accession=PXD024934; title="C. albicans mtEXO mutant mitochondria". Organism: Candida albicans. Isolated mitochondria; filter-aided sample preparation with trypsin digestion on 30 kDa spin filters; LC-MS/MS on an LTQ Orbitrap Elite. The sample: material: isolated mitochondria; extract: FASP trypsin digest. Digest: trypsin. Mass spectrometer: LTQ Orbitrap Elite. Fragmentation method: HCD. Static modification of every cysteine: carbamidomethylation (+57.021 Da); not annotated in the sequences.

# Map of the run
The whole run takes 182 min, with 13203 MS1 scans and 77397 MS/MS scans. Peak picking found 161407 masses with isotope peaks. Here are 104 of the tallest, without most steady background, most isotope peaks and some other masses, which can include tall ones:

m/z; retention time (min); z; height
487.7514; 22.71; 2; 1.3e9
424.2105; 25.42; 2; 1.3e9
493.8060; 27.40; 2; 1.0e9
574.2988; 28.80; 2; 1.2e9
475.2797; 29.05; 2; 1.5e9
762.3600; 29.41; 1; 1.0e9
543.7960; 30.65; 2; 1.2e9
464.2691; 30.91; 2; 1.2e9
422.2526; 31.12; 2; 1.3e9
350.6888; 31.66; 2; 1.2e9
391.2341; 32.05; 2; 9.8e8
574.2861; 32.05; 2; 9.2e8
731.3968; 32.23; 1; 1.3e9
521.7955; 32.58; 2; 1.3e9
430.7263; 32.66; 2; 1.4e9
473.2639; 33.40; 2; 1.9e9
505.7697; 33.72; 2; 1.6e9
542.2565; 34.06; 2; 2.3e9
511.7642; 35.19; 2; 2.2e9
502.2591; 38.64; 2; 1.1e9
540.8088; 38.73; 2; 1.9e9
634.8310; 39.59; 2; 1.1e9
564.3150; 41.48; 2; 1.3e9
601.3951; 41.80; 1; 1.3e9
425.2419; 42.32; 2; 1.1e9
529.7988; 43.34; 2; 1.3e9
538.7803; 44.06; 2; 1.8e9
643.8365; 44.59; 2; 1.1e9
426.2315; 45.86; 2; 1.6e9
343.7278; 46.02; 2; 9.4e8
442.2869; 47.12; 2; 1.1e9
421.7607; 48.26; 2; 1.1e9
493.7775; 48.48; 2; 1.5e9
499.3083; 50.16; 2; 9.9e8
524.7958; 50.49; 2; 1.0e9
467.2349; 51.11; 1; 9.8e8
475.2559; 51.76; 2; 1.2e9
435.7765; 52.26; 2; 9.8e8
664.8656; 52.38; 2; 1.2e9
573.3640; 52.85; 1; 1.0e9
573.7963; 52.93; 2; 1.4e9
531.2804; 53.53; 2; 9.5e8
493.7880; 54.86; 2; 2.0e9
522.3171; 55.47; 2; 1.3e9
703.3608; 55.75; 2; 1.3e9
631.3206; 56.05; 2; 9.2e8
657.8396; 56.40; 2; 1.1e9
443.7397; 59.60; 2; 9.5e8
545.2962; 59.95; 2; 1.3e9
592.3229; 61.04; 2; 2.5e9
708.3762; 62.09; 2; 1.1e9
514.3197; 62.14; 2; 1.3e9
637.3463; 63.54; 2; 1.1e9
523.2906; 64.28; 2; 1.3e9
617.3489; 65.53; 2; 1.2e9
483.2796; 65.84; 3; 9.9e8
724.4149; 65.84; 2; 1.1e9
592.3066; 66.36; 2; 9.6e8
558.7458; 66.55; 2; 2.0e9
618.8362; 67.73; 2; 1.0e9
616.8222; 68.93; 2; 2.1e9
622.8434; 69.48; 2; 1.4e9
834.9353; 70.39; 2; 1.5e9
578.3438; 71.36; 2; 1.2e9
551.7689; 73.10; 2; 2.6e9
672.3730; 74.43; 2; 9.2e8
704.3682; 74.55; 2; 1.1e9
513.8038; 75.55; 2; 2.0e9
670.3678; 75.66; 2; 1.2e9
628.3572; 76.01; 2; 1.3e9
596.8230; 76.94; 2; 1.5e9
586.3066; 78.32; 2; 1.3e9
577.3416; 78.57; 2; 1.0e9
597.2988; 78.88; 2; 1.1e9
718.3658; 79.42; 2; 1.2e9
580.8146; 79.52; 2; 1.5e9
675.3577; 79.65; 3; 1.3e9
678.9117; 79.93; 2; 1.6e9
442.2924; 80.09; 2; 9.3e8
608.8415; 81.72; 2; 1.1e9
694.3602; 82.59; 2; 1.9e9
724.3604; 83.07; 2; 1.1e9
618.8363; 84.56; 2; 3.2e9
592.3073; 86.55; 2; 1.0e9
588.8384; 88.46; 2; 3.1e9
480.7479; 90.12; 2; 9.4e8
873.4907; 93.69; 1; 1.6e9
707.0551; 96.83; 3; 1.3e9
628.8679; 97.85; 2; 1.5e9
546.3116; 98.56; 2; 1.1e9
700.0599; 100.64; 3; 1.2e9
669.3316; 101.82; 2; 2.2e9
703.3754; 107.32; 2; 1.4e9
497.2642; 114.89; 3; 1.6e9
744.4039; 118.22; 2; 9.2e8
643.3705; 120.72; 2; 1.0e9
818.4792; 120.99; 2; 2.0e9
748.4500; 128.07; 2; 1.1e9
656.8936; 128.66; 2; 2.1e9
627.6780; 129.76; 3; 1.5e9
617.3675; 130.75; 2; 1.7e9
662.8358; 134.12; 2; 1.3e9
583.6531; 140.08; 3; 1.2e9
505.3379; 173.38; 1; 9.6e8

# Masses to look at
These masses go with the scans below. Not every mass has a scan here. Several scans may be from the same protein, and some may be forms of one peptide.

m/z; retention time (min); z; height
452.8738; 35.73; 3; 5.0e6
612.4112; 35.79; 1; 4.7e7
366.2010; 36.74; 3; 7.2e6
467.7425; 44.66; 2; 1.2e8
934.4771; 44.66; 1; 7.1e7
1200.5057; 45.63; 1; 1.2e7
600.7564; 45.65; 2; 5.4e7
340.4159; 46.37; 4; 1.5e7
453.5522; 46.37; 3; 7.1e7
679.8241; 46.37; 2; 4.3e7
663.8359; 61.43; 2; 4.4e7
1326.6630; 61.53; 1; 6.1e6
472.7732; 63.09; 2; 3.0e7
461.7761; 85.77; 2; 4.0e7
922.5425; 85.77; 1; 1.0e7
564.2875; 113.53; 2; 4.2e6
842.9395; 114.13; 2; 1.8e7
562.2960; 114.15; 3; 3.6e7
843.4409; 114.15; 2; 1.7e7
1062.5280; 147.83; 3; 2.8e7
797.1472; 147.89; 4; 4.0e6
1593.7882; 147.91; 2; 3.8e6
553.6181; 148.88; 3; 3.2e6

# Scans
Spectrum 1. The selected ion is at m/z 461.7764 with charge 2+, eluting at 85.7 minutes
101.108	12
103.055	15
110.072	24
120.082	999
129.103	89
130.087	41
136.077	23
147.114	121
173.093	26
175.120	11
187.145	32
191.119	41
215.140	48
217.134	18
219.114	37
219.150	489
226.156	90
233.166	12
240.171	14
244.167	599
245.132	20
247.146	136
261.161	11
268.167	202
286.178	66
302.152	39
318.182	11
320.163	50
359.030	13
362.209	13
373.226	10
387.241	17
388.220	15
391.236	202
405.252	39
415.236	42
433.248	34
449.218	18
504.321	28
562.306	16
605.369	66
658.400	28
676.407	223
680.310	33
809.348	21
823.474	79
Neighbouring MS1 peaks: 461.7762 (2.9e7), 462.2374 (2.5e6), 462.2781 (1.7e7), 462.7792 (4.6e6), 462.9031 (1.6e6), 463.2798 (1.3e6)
Interpreted peaks: y1 (147.114), y2 (244.167), y3 (391.236), y4 (504.321), y5 (605.369), y6 (676.407), y7 (823.474), b2 (247.146), b3 (318.182), y1-H2O (129.103), y1-NH3 (130.087), y2-H2O (226.156), y3-H2O (373.226), y6-H2O (658.400), a2 (219.150), internal-AT (173.093), internal-TI-CO (187.145), internal-FA-CO (191.119), internal-TI (215.140), internal-FP-CO (217.134), internal-FA (219.114), internal-IF-CO (233.166), internal-FP (245.132), internal-IF (261.161), internal-ATI-H2O (268.167), internal-ATI (286.178), internal-FAT-H2O (302.152), internal-FAT (320.163), internal-TIF (362.209), internal-FATI (433.248), immonium K (101.108), immonium F (120.082)
Best candidate: VFATIFPK
Certainty: 0.99

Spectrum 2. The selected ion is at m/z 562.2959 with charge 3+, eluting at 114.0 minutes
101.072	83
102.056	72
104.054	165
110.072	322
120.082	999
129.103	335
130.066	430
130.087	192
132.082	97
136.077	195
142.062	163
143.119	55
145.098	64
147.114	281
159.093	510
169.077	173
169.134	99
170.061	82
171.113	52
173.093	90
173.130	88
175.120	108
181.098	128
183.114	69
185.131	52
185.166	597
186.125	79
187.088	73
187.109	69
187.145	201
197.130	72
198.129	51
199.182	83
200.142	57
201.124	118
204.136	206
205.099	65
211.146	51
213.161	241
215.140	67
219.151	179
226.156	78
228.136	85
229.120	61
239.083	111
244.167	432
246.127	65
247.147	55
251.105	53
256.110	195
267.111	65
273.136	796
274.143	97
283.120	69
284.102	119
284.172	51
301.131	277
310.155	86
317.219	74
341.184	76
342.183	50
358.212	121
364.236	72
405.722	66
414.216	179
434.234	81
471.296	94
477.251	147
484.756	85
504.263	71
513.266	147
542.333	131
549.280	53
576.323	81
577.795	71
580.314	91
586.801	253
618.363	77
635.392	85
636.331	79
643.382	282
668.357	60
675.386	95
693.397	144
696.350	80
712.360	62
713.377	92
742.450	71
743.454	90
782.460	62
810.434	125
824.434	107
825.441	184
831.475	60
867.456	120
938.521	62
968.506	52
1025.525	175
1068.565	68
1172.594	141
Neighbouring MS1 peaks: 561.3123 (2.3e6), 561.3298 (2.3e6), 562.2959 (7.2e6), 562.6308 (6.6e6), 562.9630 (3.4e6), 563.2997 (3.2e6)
Interpreted peaks: y1 (147.114), y2 (204.136), y3 (317.219), y4 (477.251), y5 (576.323), y6 (713.377), y7 (810.434), y7²⁺ (405.722), y8 (867.456), y8²⁺ (434.234), y9 (968.506), y9²⁺ (484.756), y10 (1025.525), y10²⁺ (513.266), y11 (1172.594), y11²⁺ (586.801), y12²⁺ (636.331), b2 (301.131), b3 (414.216), y1-H2O (129.103), y1-NH3 (130.087), y2-H2O (186.125), y2-NH3 (187.109), y6-NH3 (696.350), y10-H2O²⁺ (504.263), y11-H2O²⁺ (577.795), b2-H2O (283.120), b2-NH3 (284.102), a2 (273.136), internal-LG-CO (143.119), internal-LG (171.113), internal-LV-CO (185.166), internal-FG (205.099), internal-LV (213.161), internal-VF-CO (219.151), internal-VF (247.147), immonium H (110.072), immonium F (120.082), immonium W (159.093)
Best candidate: NWLVFGTGPHVCLGK
Certainty: 0.99

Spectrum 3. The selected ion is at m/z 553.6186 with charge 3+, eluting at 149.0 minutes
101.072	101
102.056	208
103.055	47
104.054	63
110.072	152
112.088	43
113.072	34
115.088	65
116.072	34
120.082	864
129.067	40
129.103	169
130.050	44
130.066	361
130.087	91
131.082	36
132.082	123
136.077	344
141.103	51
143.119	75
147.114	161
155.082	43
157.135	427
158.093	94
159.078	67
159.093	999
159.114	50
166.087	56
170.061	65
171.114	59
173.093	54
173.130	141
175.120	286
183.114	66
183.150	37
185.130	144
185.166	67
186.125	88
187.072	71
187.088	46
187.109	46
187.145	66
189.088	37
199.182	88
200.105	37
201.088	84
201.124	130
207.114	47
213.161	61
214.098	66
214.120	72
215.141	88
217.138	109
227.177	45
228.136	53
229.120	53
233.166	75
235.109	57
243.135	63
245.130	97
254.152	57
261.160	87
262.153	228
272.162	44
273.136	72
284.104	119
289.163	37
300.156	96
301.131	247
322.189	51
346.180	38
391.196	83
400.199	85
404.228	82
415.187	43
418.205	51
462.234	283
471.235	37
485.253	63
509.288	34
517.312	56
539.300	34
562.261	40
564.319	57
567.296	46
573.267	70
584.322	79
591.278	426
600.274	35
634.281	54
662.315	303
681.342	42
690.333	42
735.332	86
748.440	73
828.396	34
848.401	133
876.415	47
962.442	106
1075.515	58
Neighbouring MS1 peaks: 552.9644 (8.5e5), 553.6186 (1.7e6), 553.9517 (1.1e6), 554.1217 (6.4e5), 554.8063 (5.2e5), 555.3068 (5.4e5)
Interpreted peaks: y1 (175.120), y2 (262.153), y3 (391.196), y4 (462.234), y5 (591.278), y6 (662.315), y7 (848.401), y8 (962.442), y9 (1075.515), b2 (185.130), b4 (485.253), b5 (584.322), y1-NH3 (158.093), y5-H2O (573.267), b5-NH3 (567.296), a2 (157.135), internal-WNV (400.199), immonium E (102.056), immonium R-NH3 (112.088), immonium W (159.093)
Best candidate: AIWNVINWAEAESR
Certainty: 0.99

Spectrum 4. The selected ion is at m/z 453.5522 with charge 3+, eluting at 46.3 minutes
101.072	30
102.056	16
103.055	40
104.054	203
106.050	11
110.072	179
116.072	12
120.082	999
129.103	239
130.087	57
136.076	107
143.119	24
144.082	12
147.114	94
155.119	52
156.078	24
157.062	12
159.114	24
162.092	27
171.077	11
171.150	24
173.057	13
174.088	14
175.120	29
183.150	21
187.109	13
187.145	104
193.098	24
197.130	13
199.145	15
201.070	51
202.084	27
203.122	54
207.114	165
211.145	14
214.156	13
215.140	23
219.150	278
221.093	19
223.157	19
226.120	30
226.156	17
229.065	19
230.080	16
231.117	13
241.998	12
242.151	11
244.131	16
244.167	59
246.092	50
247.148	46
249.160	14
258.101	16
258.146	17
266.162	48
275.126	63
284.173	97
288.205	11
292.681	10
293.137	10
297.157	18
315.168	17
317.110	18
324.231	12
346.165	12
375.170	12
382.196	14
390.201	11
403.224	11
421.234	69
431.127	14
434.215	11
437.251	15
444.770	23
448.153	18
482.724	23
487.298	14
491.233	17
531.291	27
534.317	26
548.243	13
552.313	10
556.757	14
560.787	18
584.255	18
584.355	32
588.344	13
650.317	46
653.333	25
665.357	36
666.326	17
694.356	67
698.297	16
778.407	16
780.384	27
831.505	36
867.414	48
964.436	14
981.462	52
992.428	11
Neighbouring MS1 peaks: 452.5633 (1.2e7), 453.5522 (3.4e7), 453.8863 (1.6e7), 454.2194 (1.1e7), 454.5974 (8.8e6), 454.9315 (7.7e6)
Interpreted peaks: y1 (147.114), y2 (284.173), y3 (421.234), y4 (534.317), y5 (665.357), y6 (780.384), y7 (867.414), y7²⁺ (434.215), y8 (981.462), y8²⁺ (491.233), y9²⁺ (556.757), b2 (247.148), y1-H2O (129.103), y1-NH3 (130.087), y2-H2O (266.162), y3-H2O (403.224), y8-NH3 (964.436), y8-NH3²⁺ (482.724), y9-NH3²⁺ (548.243), a2 (219.150), internal-NS-CO (174.088), internal-NS (202.084), internal-VM-CO (203.122), internal-VM (231.117), internal-MN (246.092), internal-HH (275.126), internal-NSD (317.110), internal-MIH (382.196), internal-MNSD (448.153), immonium M (104.054), immonium H (110.072), immonium F (120.082)
Best candidate: FVMNSDMIHHK
Certainty: 0.99

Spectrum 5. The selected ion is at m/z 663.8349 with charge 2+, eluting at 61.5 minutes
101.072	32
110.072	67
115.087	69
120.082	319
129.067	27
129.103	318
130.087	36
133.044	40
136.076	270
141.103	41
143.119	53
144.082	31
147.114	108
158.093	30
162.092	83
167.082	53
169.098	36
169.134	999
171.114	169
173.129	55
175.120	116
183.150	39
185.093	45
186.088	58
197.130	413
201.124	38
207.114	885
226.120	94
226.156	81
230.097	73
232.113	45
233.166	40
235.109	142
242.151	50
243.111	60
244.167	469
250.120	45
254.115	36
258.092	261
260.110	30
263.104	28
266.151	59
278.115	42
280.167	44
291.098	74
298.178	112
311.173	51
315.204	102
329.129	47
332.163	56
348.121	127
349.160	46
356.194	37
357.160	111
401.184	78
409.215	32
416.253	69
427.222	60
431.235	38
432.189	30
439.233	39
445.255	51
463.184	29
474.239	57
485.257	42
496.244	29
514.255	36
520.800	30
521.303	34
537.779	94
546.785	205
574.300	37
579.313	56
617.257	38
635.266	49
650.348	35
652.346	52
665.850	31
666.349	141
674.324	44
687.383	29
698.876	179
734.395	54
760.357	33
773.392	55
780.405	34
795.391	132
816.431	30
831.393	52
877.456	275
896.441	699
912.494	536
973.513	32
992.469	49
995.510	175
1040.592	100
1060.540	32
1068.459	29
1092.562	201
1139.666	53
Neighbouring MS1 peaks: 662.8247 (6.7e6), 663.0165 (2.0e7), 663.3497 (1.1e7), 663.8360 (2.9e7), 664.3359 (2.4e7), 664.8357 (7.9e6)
Interpreted peaks: y1 (147.114), y2 (244.167), y3 (315.204), y4 (416.253), y5 (579.313), y6 (666.349), y7 (795.391), y8 (896.441), y9 (995.510), y10 (1092.562), y10²⁺ (546.785), b2 (235.109), b3 (332.163), b4 (431.235), y1-H2O (129.103), y1-NH3 (130.087), y2-H2O (226.156), y3-NH3 (298.178), y10-H2O²⁺ (537.779), a2 (207.114), internal-PVTE (427.222), internal-PVTES (514.255), immonium F (120.082), immonium Y (136.076)
Best candidate: SFPVTESYTAPK
Certainty: 0.99
Probably mixed in: LGANYAPCVKPQLEAAQR, charge 3, m/z 662.68; its peaks: b2 (171.114), y1 (175.120), b3 (242.151), b4 (356.194), y4 (445.255), y5 (574.300), y6 (687.383), y8 (912.494), y9 (1040.592), y10 (1139.666)

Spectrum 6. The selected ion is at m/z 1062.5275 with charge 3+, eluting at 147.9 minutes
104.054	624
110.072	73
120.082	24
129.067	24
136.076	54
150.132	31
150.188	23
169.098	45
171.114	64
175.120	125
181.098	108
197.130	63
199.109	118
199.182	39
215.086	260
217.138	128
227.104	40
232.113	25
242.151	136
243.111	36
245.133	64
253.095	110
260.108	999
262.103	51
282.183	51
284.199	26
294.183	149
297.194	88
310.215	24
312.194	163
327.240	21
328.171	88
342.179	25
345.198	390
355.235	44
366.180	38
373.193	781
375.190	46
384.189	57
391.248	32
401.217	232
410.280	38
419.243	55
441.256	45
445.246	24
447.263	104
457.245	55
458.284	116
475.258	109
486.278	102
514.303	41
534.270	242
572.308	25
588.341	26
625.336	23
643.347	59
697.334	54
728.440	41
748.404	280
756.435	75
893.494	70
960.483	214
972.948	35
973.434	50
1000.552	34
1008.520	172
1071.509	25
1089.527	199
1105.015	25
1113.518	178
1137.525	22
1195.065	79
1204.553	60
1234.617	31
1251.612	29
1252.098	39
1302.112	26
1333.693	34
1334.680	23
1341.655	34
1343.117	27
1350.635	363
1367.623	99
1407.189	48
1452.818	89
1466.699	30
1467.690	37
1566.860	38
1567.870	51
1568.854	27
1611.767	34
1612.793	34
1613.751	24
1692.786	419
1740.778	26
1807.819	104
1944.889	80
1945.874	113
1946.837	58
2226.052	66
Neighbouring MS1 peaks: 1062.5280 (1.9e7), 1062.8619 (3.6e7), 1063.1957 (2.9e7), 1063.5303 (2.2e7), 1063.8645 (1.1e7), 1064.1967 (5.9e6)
Interpreted peaks: y1 (175.120), y3 (401.217), y4 (514.303), y6 (748.404), y8 (960.483), y9 (1089.527), y10 (1204.553), y11 (1367.623), y12 (1466.699), y14 (1692.786), y15 (1807.819), y16 (1944.889), y16²⁺ (972.948), y19²⁺ (1113.518), y20²⁺ (1195.065), y21²⁺ (1251.612), y22²⁺ (1302.112), y23²⁺ (1350.635), y24²⁺ (1407.189), b2 (129.067), b3 (260.108), b4 (373.193), b5 (486.278), y3-NH3 (384.189), y9-H2O (1071.509), y19-NH3²⁺ (1105.015), y23-H2O²⁺ (1341.655), a3 (232.113), a4 (345.198), a5 (458.284), internal-PA (169.098), internal-PT-CO (171.114), internal-PT-H2O (181.098), internal-PT (199.109), internal-MI-CO (217.138), internal-PE (227.104), internal-MI (245.133), internal-HD (253.095), internal-PAL (282.183), internal-IPT-H2O (294.183), internal-IPT (312.194), internal-LHD (366.180), internal-PALH (419.243), internal-LYPA (445.246), internal-PTLY (475.258), internal-PALHD (534.270), internal-PTLYP (572.308), internal-PTLYPA (643.347), immonium M (104.054), immonium H (110.072), immonium F (120.082), immonium Y (136.076), y12+i (1467.690)
Best candidate: GAMIIPTLYPALHDPEVYDEPDSFIPER
Certainty: 0.99
Probably mixed in: LTNQVNPEILGGLVVEVGDR, charge 2, m/z 1061.59; its peaks: b4 (457.245), y10 (1000.552), y14 (1452.818), y15 (1566.860)

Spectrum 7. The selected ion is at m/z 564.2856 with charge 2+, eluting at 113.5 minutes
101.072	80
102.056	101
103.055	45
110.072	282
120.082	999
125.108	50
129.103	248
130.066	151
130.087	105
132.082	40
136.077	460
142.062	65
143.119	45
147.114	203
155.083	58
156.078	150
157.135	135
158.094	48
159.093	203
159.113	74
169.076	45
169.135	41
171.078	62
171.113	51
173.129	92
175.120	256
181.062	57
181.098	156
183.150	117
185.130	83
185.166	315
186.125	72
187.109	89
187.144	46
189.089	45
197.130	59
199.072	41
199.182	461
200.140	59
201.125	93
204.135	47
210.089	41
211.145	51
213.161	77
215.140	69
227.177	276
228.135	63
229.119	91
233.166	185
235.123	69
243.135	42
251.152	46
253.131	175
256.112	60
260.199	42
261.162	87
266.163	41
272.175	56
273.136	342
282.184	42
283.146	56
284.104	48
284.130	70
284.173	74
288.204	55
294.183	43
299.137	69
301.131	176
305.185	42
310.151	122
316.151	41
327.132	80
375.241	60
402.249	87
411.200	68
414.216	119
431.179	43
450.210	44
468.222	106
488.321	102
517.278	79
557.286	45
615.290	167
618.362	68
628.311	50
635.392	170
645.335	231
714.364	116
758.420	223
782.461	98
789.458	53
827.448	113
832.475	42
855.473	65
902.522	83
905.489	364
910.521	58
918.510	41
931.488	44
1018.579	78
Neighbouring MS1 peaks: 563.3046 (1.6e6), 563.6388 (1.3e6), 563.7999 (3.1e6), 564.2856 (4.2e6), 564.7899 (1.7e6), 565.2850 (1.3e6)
Against scan 2, the neutral mass is about 557.31 Da lighter. Shared peaks include scan 2's b2 and b3. Shifted by that mass: scan 2's y7 to 253.131 (y2 here), y8 to 310.151 (y3 here), y9 to 411.200 (y4 here), y10 to 468.222 (y5 here), y11 to 615.290 (y6 here).
Interpreted peaks: y1 (156.078), y2 (253.131), y3 (310.151), y4 (411.200), y5 (468.222), y6 (615.290), y7 (714.364), y8 (827.448), b2 (301.131), b3 (414.216), y5-H2O (450.210), b2-NH3 (284.104), a2 (273.136), immonium H (110.072), immonium F (120.082), immonium W (159.093)
Best candidate: NWLVFGTGPH
Certainty: 0.99

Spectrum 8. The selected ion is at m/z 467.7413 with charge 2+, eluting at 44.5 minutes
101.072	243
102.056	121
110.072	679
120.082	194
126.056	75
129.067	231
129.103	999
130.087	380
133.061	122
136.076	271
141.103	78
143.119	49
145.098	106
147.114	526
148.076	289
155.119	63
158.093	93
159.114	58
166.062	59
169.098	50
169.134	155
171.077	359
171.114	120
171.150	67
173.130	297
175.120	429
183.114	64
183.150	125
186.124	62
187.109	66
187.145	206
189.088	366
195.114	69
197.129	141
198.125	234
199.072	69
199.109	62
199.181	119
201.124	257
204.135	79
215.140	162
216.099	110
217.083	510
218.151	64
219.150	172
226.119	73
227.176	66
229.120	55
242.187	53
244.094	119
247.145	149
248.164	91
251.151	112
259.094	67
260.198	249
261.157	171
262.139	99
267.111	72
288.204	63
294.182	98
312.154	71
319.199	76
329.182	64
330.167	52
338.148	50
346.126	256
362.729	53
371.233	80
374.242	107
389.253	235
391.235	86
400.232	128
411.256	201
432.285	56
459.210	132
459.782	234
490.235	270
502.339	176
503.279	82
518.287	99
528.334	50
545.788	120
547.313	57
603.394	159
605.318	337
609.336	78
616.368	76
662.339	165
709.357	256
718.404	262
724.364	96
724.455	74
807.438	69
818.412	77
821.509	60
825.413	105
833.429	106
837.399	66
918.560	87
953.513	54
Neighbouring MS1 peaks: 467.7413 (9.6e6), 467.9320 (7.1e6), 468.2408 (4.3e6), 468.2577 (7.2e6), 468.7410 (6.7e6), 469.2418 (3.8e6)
Interpreted peaks: y1 (147.114), y2 (260.198), y4 (518.287), y5 (605.318), y6 (718.404), y7 (833.429), b2 (217.083), b3 (330.167), y1-H2O (129.103), y1-NH3 (130.087), y2-H2O (242.187), y3-H2O (371.233), b2-H2O (199.072), b3-H2O (312.154), a2 (189.088), internal-SEE (346.126), internal-LSEE (459.210), immonium E (102.056)
Best candidate: TDLSEEIK
Certainty: 0.99

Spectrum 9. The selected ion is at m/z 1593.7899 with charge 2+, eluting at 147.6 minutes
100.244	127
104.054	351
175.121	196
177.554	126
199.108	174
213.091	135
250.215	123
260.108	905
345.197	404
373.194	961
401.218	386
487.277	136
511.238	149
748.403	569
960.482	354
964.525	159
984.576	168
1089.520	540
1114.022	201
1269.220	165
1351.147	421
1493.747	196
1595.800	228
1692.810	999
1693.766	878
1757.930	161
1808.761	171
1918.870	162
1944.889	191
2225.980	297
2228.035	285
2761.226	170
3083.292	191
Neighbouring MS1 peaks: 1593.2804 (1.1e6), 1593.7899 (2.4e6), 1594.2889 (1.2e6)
Interpreted peaks: y1 (175.121), y3 (401.218), y6 (748.403), y8 (960.482), y9 (1089.520), y16 (1944.889), b3 (260.108), b4 (373.194), a4 (345.197), internal-PT (199.108), immonium M (104.054)
Best candidate: GAMIIPTLYPALHDPEVYDEPDSFIPER with an M+1 precursor
Certainty: 0.90

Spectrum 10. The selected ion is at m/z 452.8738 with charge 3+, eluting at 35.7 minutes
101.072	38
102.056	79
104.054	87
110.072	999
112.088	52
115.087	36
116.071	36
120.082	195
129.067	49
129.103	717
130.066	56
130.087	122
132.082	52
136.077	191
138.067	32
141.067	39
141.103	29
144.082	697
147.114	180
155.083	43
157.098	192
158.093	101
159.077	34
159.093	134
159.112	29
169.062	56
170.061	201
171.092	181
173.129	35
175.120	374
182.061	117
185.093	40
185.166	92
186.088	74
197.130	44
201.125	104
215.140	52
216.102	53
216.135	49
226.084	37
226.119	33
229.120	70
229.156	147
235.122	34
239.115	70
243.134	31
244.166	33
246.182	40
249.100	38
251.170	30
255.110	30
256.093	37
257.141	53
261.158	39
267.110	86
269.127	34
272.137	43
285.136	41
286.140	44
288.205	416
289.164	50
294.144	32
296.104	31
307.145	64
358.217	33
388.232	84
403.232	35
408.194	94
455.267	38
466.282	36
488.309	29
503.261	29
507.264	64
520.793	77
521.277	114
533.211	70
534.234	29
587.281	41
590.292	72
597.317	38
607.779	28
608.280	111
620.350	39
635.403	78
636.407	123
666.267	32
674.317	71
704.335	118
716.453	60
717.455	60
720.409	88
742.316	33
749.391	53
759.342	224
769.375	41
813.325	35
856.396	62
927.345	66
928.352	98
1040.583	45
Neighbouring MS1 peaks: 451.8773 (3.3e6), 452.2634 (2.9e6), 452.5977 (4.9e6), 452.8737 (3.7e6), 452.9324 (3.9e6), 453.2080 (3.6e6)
Interpreted peaks: y1 (175.120), y3 (466.282), y4 (597.317), y6 (769.375), y7 (856.396), y1-NH3 (158.093), immonium E (102.056), immonium M (104.054), immonium R-NH3 (112.088), immonium Y (136.077), immonium W (159.093)
Best candidate: WENASGDMYKR
Certainty: 0.55
Next best: none of these [0.45]
Probably mixed in: GVEIVTCK, charge 2, m/z 453.25; its peaks: y1 (147.114), b2 (157.098), b3 (286.140), y2 (307.145), y3 (408.194), y4 (507.264), y5 (620.350), y6 (749.391)

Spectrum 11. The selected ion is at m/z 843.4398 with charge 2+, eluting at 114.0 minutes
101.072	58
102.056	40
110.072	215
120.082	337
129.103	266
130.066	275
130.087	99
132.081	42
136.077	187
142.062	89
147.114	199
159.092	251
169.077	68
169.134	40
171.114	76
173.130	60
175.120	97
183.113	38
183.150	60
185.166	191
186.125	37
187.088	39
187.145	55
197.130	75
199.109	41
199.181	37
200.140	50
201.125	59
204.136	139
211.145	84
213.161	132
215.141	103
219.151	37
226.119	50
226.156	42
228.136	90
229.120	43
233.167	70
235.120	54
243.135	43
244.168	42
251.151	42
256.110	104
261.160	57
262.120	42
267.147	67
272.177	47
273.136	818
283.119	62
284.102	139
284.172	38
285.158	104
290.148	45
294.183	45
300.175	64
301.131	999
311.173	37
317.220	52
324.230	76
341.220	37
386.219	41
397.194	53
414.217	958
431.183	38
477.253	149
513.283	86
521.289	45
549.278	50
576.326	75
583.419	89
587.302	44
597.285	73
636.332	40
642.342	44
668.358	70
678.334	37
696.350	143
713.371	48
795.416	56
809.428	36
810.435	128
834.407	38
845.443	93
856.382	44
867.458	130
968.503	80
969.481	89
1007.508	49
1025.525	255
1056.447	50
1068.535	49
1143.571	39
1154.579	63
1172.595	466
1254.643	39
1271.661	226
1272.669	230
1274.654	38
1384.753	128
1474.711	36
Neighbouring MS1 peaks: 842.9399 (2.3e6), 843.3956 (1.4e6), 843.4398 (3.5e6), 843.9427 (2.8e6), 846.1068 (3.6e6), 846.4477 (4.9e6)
Interpreted peaks: y1 (147.114), y2 (204.136), y3 (317.220), y4 (477.253), y5 (576.326), y7 (810.435), y8 (867.458), y9 (968.503), y10 (1025.525), y11 (1172.595), y12 (1271.661), y12²⁺ (636.332), y13 (1384.753), b2 (301.131), b3 (414.217), b4 (513.283), y1-H2O (129.103), y1-NH3 (130.087), y2-H2O (186.125), y6-NH3 (696.350), y10-H2O (1007.508), y11-H2O (1154.579), y12-NH3 (1254.643), b2-H2O (283.119), b2-NH3 (284.102), b3-NH3 (397.194), b5-H2O (642.342), a2 (273.136), a3 (386.219), internal-LG (171.114), internal-LV-CO (185.166), internal-LV (213.161), internal-PH (235.120), internal-WL-CO (272.177), internal-WL (300.175), immonium H (110.072), immonium F (120.082), immonium W (159.092), y12+i (1272.669)
Best candidate: NWLVFGTGPHVCLGK with an M+1 precursor
Certainty: 0.99

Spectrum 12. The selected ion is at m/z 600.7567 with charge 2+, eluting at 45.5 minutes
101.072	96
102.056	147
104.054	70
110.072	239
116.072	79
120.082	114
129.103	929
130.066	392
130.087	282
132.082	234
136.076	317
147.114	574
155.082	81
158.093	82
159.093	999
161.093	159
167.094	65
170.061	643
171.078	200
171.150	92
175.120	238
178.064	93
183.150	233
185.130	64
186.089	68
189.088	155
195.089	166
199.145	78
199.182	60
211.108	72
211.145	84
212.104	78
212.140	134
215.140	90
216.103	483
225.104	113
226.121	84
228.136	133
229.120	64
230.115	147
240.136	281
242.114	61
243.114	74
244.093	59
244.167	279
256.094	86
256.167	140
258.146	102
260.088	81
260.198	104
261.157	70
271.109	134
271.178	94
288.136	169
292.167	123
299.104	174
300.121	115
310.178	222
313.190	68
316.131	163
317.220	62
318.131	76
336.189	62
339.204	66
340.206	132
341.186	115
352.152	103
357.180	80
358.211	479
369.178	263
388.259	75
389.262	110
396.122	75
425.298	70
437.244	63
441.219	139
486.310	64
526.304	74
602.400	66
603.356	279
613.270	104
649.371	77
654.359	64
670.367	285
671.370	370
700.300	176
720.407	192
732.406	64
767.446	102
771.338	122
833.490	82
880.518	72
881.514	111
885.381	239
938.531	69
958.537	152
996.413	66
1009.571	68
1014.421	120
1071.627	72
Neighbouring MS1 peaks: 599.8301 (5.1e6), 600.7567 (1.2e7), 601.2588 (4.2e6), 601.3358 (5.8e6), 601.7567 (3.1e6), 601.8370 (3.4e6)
Interpreted peaks: y1 (147.114), y2 (310.178), y3 (441.219), y5 (613.270), y6 (700.300), y7 (771.338), y8 (885.381), y9 (1014.421), b2 (316.131), y1-H2O (129.103), y1-NH3 (130.087), y2-H2O (292.167), y9-H2O (996.413), a2 (288.136), internal-SGD (260.088), immonium E (102.056), immonium M (104.054), immonium Y (136.076), immonium W (159.093)
Best candidate: WENASGDMYK
Certainty: 0.99

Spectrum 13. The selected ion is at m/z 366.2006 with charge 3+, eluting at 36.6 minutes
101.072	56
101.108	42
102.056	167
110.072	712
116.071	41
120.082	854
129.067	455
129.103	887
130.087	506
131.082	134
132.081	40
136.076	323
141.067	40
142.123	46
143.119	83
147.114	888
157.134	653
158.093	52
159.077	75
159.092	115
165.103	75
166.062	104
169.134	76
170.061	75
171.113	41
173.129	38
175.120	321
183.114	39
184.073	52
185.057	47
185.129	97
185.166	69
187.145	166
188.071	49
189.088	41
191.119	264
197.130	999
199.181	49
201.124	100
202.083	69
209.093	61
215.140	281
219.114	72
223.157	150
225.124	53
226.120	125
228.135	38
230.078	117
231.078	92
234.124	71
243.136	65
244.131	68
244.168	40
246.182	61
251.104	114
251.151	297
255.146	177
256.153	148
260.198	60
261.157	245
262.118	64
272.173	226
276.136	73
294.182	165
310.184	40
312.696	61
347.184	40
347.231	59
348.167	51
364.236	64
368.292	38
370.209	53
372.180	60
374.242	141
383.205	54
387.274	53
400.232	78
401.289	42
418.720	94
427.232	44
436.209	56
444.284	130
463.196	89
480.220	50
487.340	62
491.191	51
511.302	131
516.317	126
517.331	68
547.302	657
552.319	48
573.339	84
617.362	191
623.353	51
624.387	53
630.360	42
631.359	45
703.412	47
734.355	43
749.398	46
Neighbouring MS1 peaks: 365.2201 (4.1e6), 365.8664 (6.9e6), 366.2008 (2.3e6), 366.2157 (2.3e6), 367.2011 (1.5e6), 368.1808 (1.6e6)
Interpreted peaks: y1 (147.114), y2 (261.157), y2²⁺ (131.082), y3 (374.242), y4 (511.302), y4²⁺ (256.153), y5 (624.387), y5²⁺ (312.696), y6²⁺ (370.209), y7²⁺ (427.232), b2 (243.136), y1-H2O (129.103), y1-NH3 (130.087), y2-NH3 (244.131), y7-NH3²⁺ (418.720), b2-H2O (225.124), a1 (102.056), a2 (215.140), internal-LHI (364.236), internal-NDLH (480.220), immonium K (101.108), immonium H (110.072)
Best candidate: EINDLHINK with an M+1 precursor
Certainty: 0.99

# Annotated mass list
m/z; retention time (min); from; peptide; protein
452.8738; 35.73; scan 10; WENASGDMYKR (uncertain); ERG5, if the peptide is right
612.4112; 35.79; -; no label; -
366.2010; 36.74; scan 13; EINDLHINK with an M+1 precursor; SOD3
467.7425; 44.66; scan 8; TDLSEEIK; ERG5
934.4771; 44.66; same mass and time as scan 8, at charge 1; TDLSEEIK; ERG5
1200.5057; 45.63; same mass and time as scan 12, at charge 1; WENASGDMYK; ERG5
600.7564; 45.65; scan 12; WENASGDMYK; ERG5
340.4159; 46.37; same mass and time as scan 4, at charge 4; FVMNSDMIHHK; ERG5
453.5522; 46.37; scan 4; FVMNSDMIHHK; ERG5
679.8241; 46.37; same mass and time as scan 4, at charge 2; FVMNSDMIHHK; ERG5
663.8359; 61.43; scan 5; SFPVTESYTAPK; ERG5
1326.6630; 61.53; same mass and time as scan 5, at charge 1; SFPVTESYTAPK; ERG5
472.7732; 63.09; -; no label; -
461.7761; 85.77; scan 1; VFATIFPK; ERG5
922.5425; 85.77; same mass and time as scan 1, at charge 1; VFATIFPK; ERG5
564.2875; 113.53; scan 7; NWLVFGTGPH; ERG5
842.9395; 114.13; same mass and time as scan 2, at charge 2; NWLVFGTGPHVCLGK; ERG5
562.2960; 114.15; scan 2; NWLVFGTGPHVCLGK; ERG5
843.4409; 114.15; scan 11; NWLVFGTGPHVCLGK with an M+1 precursor; ERG5
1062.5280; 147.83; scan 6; GAMIIPTLYPALHDPEVYDEPDSFIPER; ERG5
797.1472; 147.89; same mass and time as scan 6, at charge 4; GAMIIPTLYPALHDPEVYDEPDSFIPER; ERG5
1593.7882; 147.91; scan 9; GAMIIPTLYPALHDPEVYDEPDSFIPER with an M+1 precursor; ERG5
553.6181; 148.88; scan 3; AIWNVINWAEAESR; SOD3

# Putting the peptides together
- Scans 1, 2, 4, 5, 6, 7, 8, 9, 11 and 12: 8 peptides of C-22 sterol desaturase ERG5 (ERG5, G1UB11). These scans cover residues 396-445, 447-461 and 475-501 of its 517 residues. Scan 10 may belong here too.
- Scans 3 and 13: 2 peptides of Superoxide dismutase (SOD3, A0A1D8PQH5). These scans cover residues 27-35 and 190-203 of its 206 residues.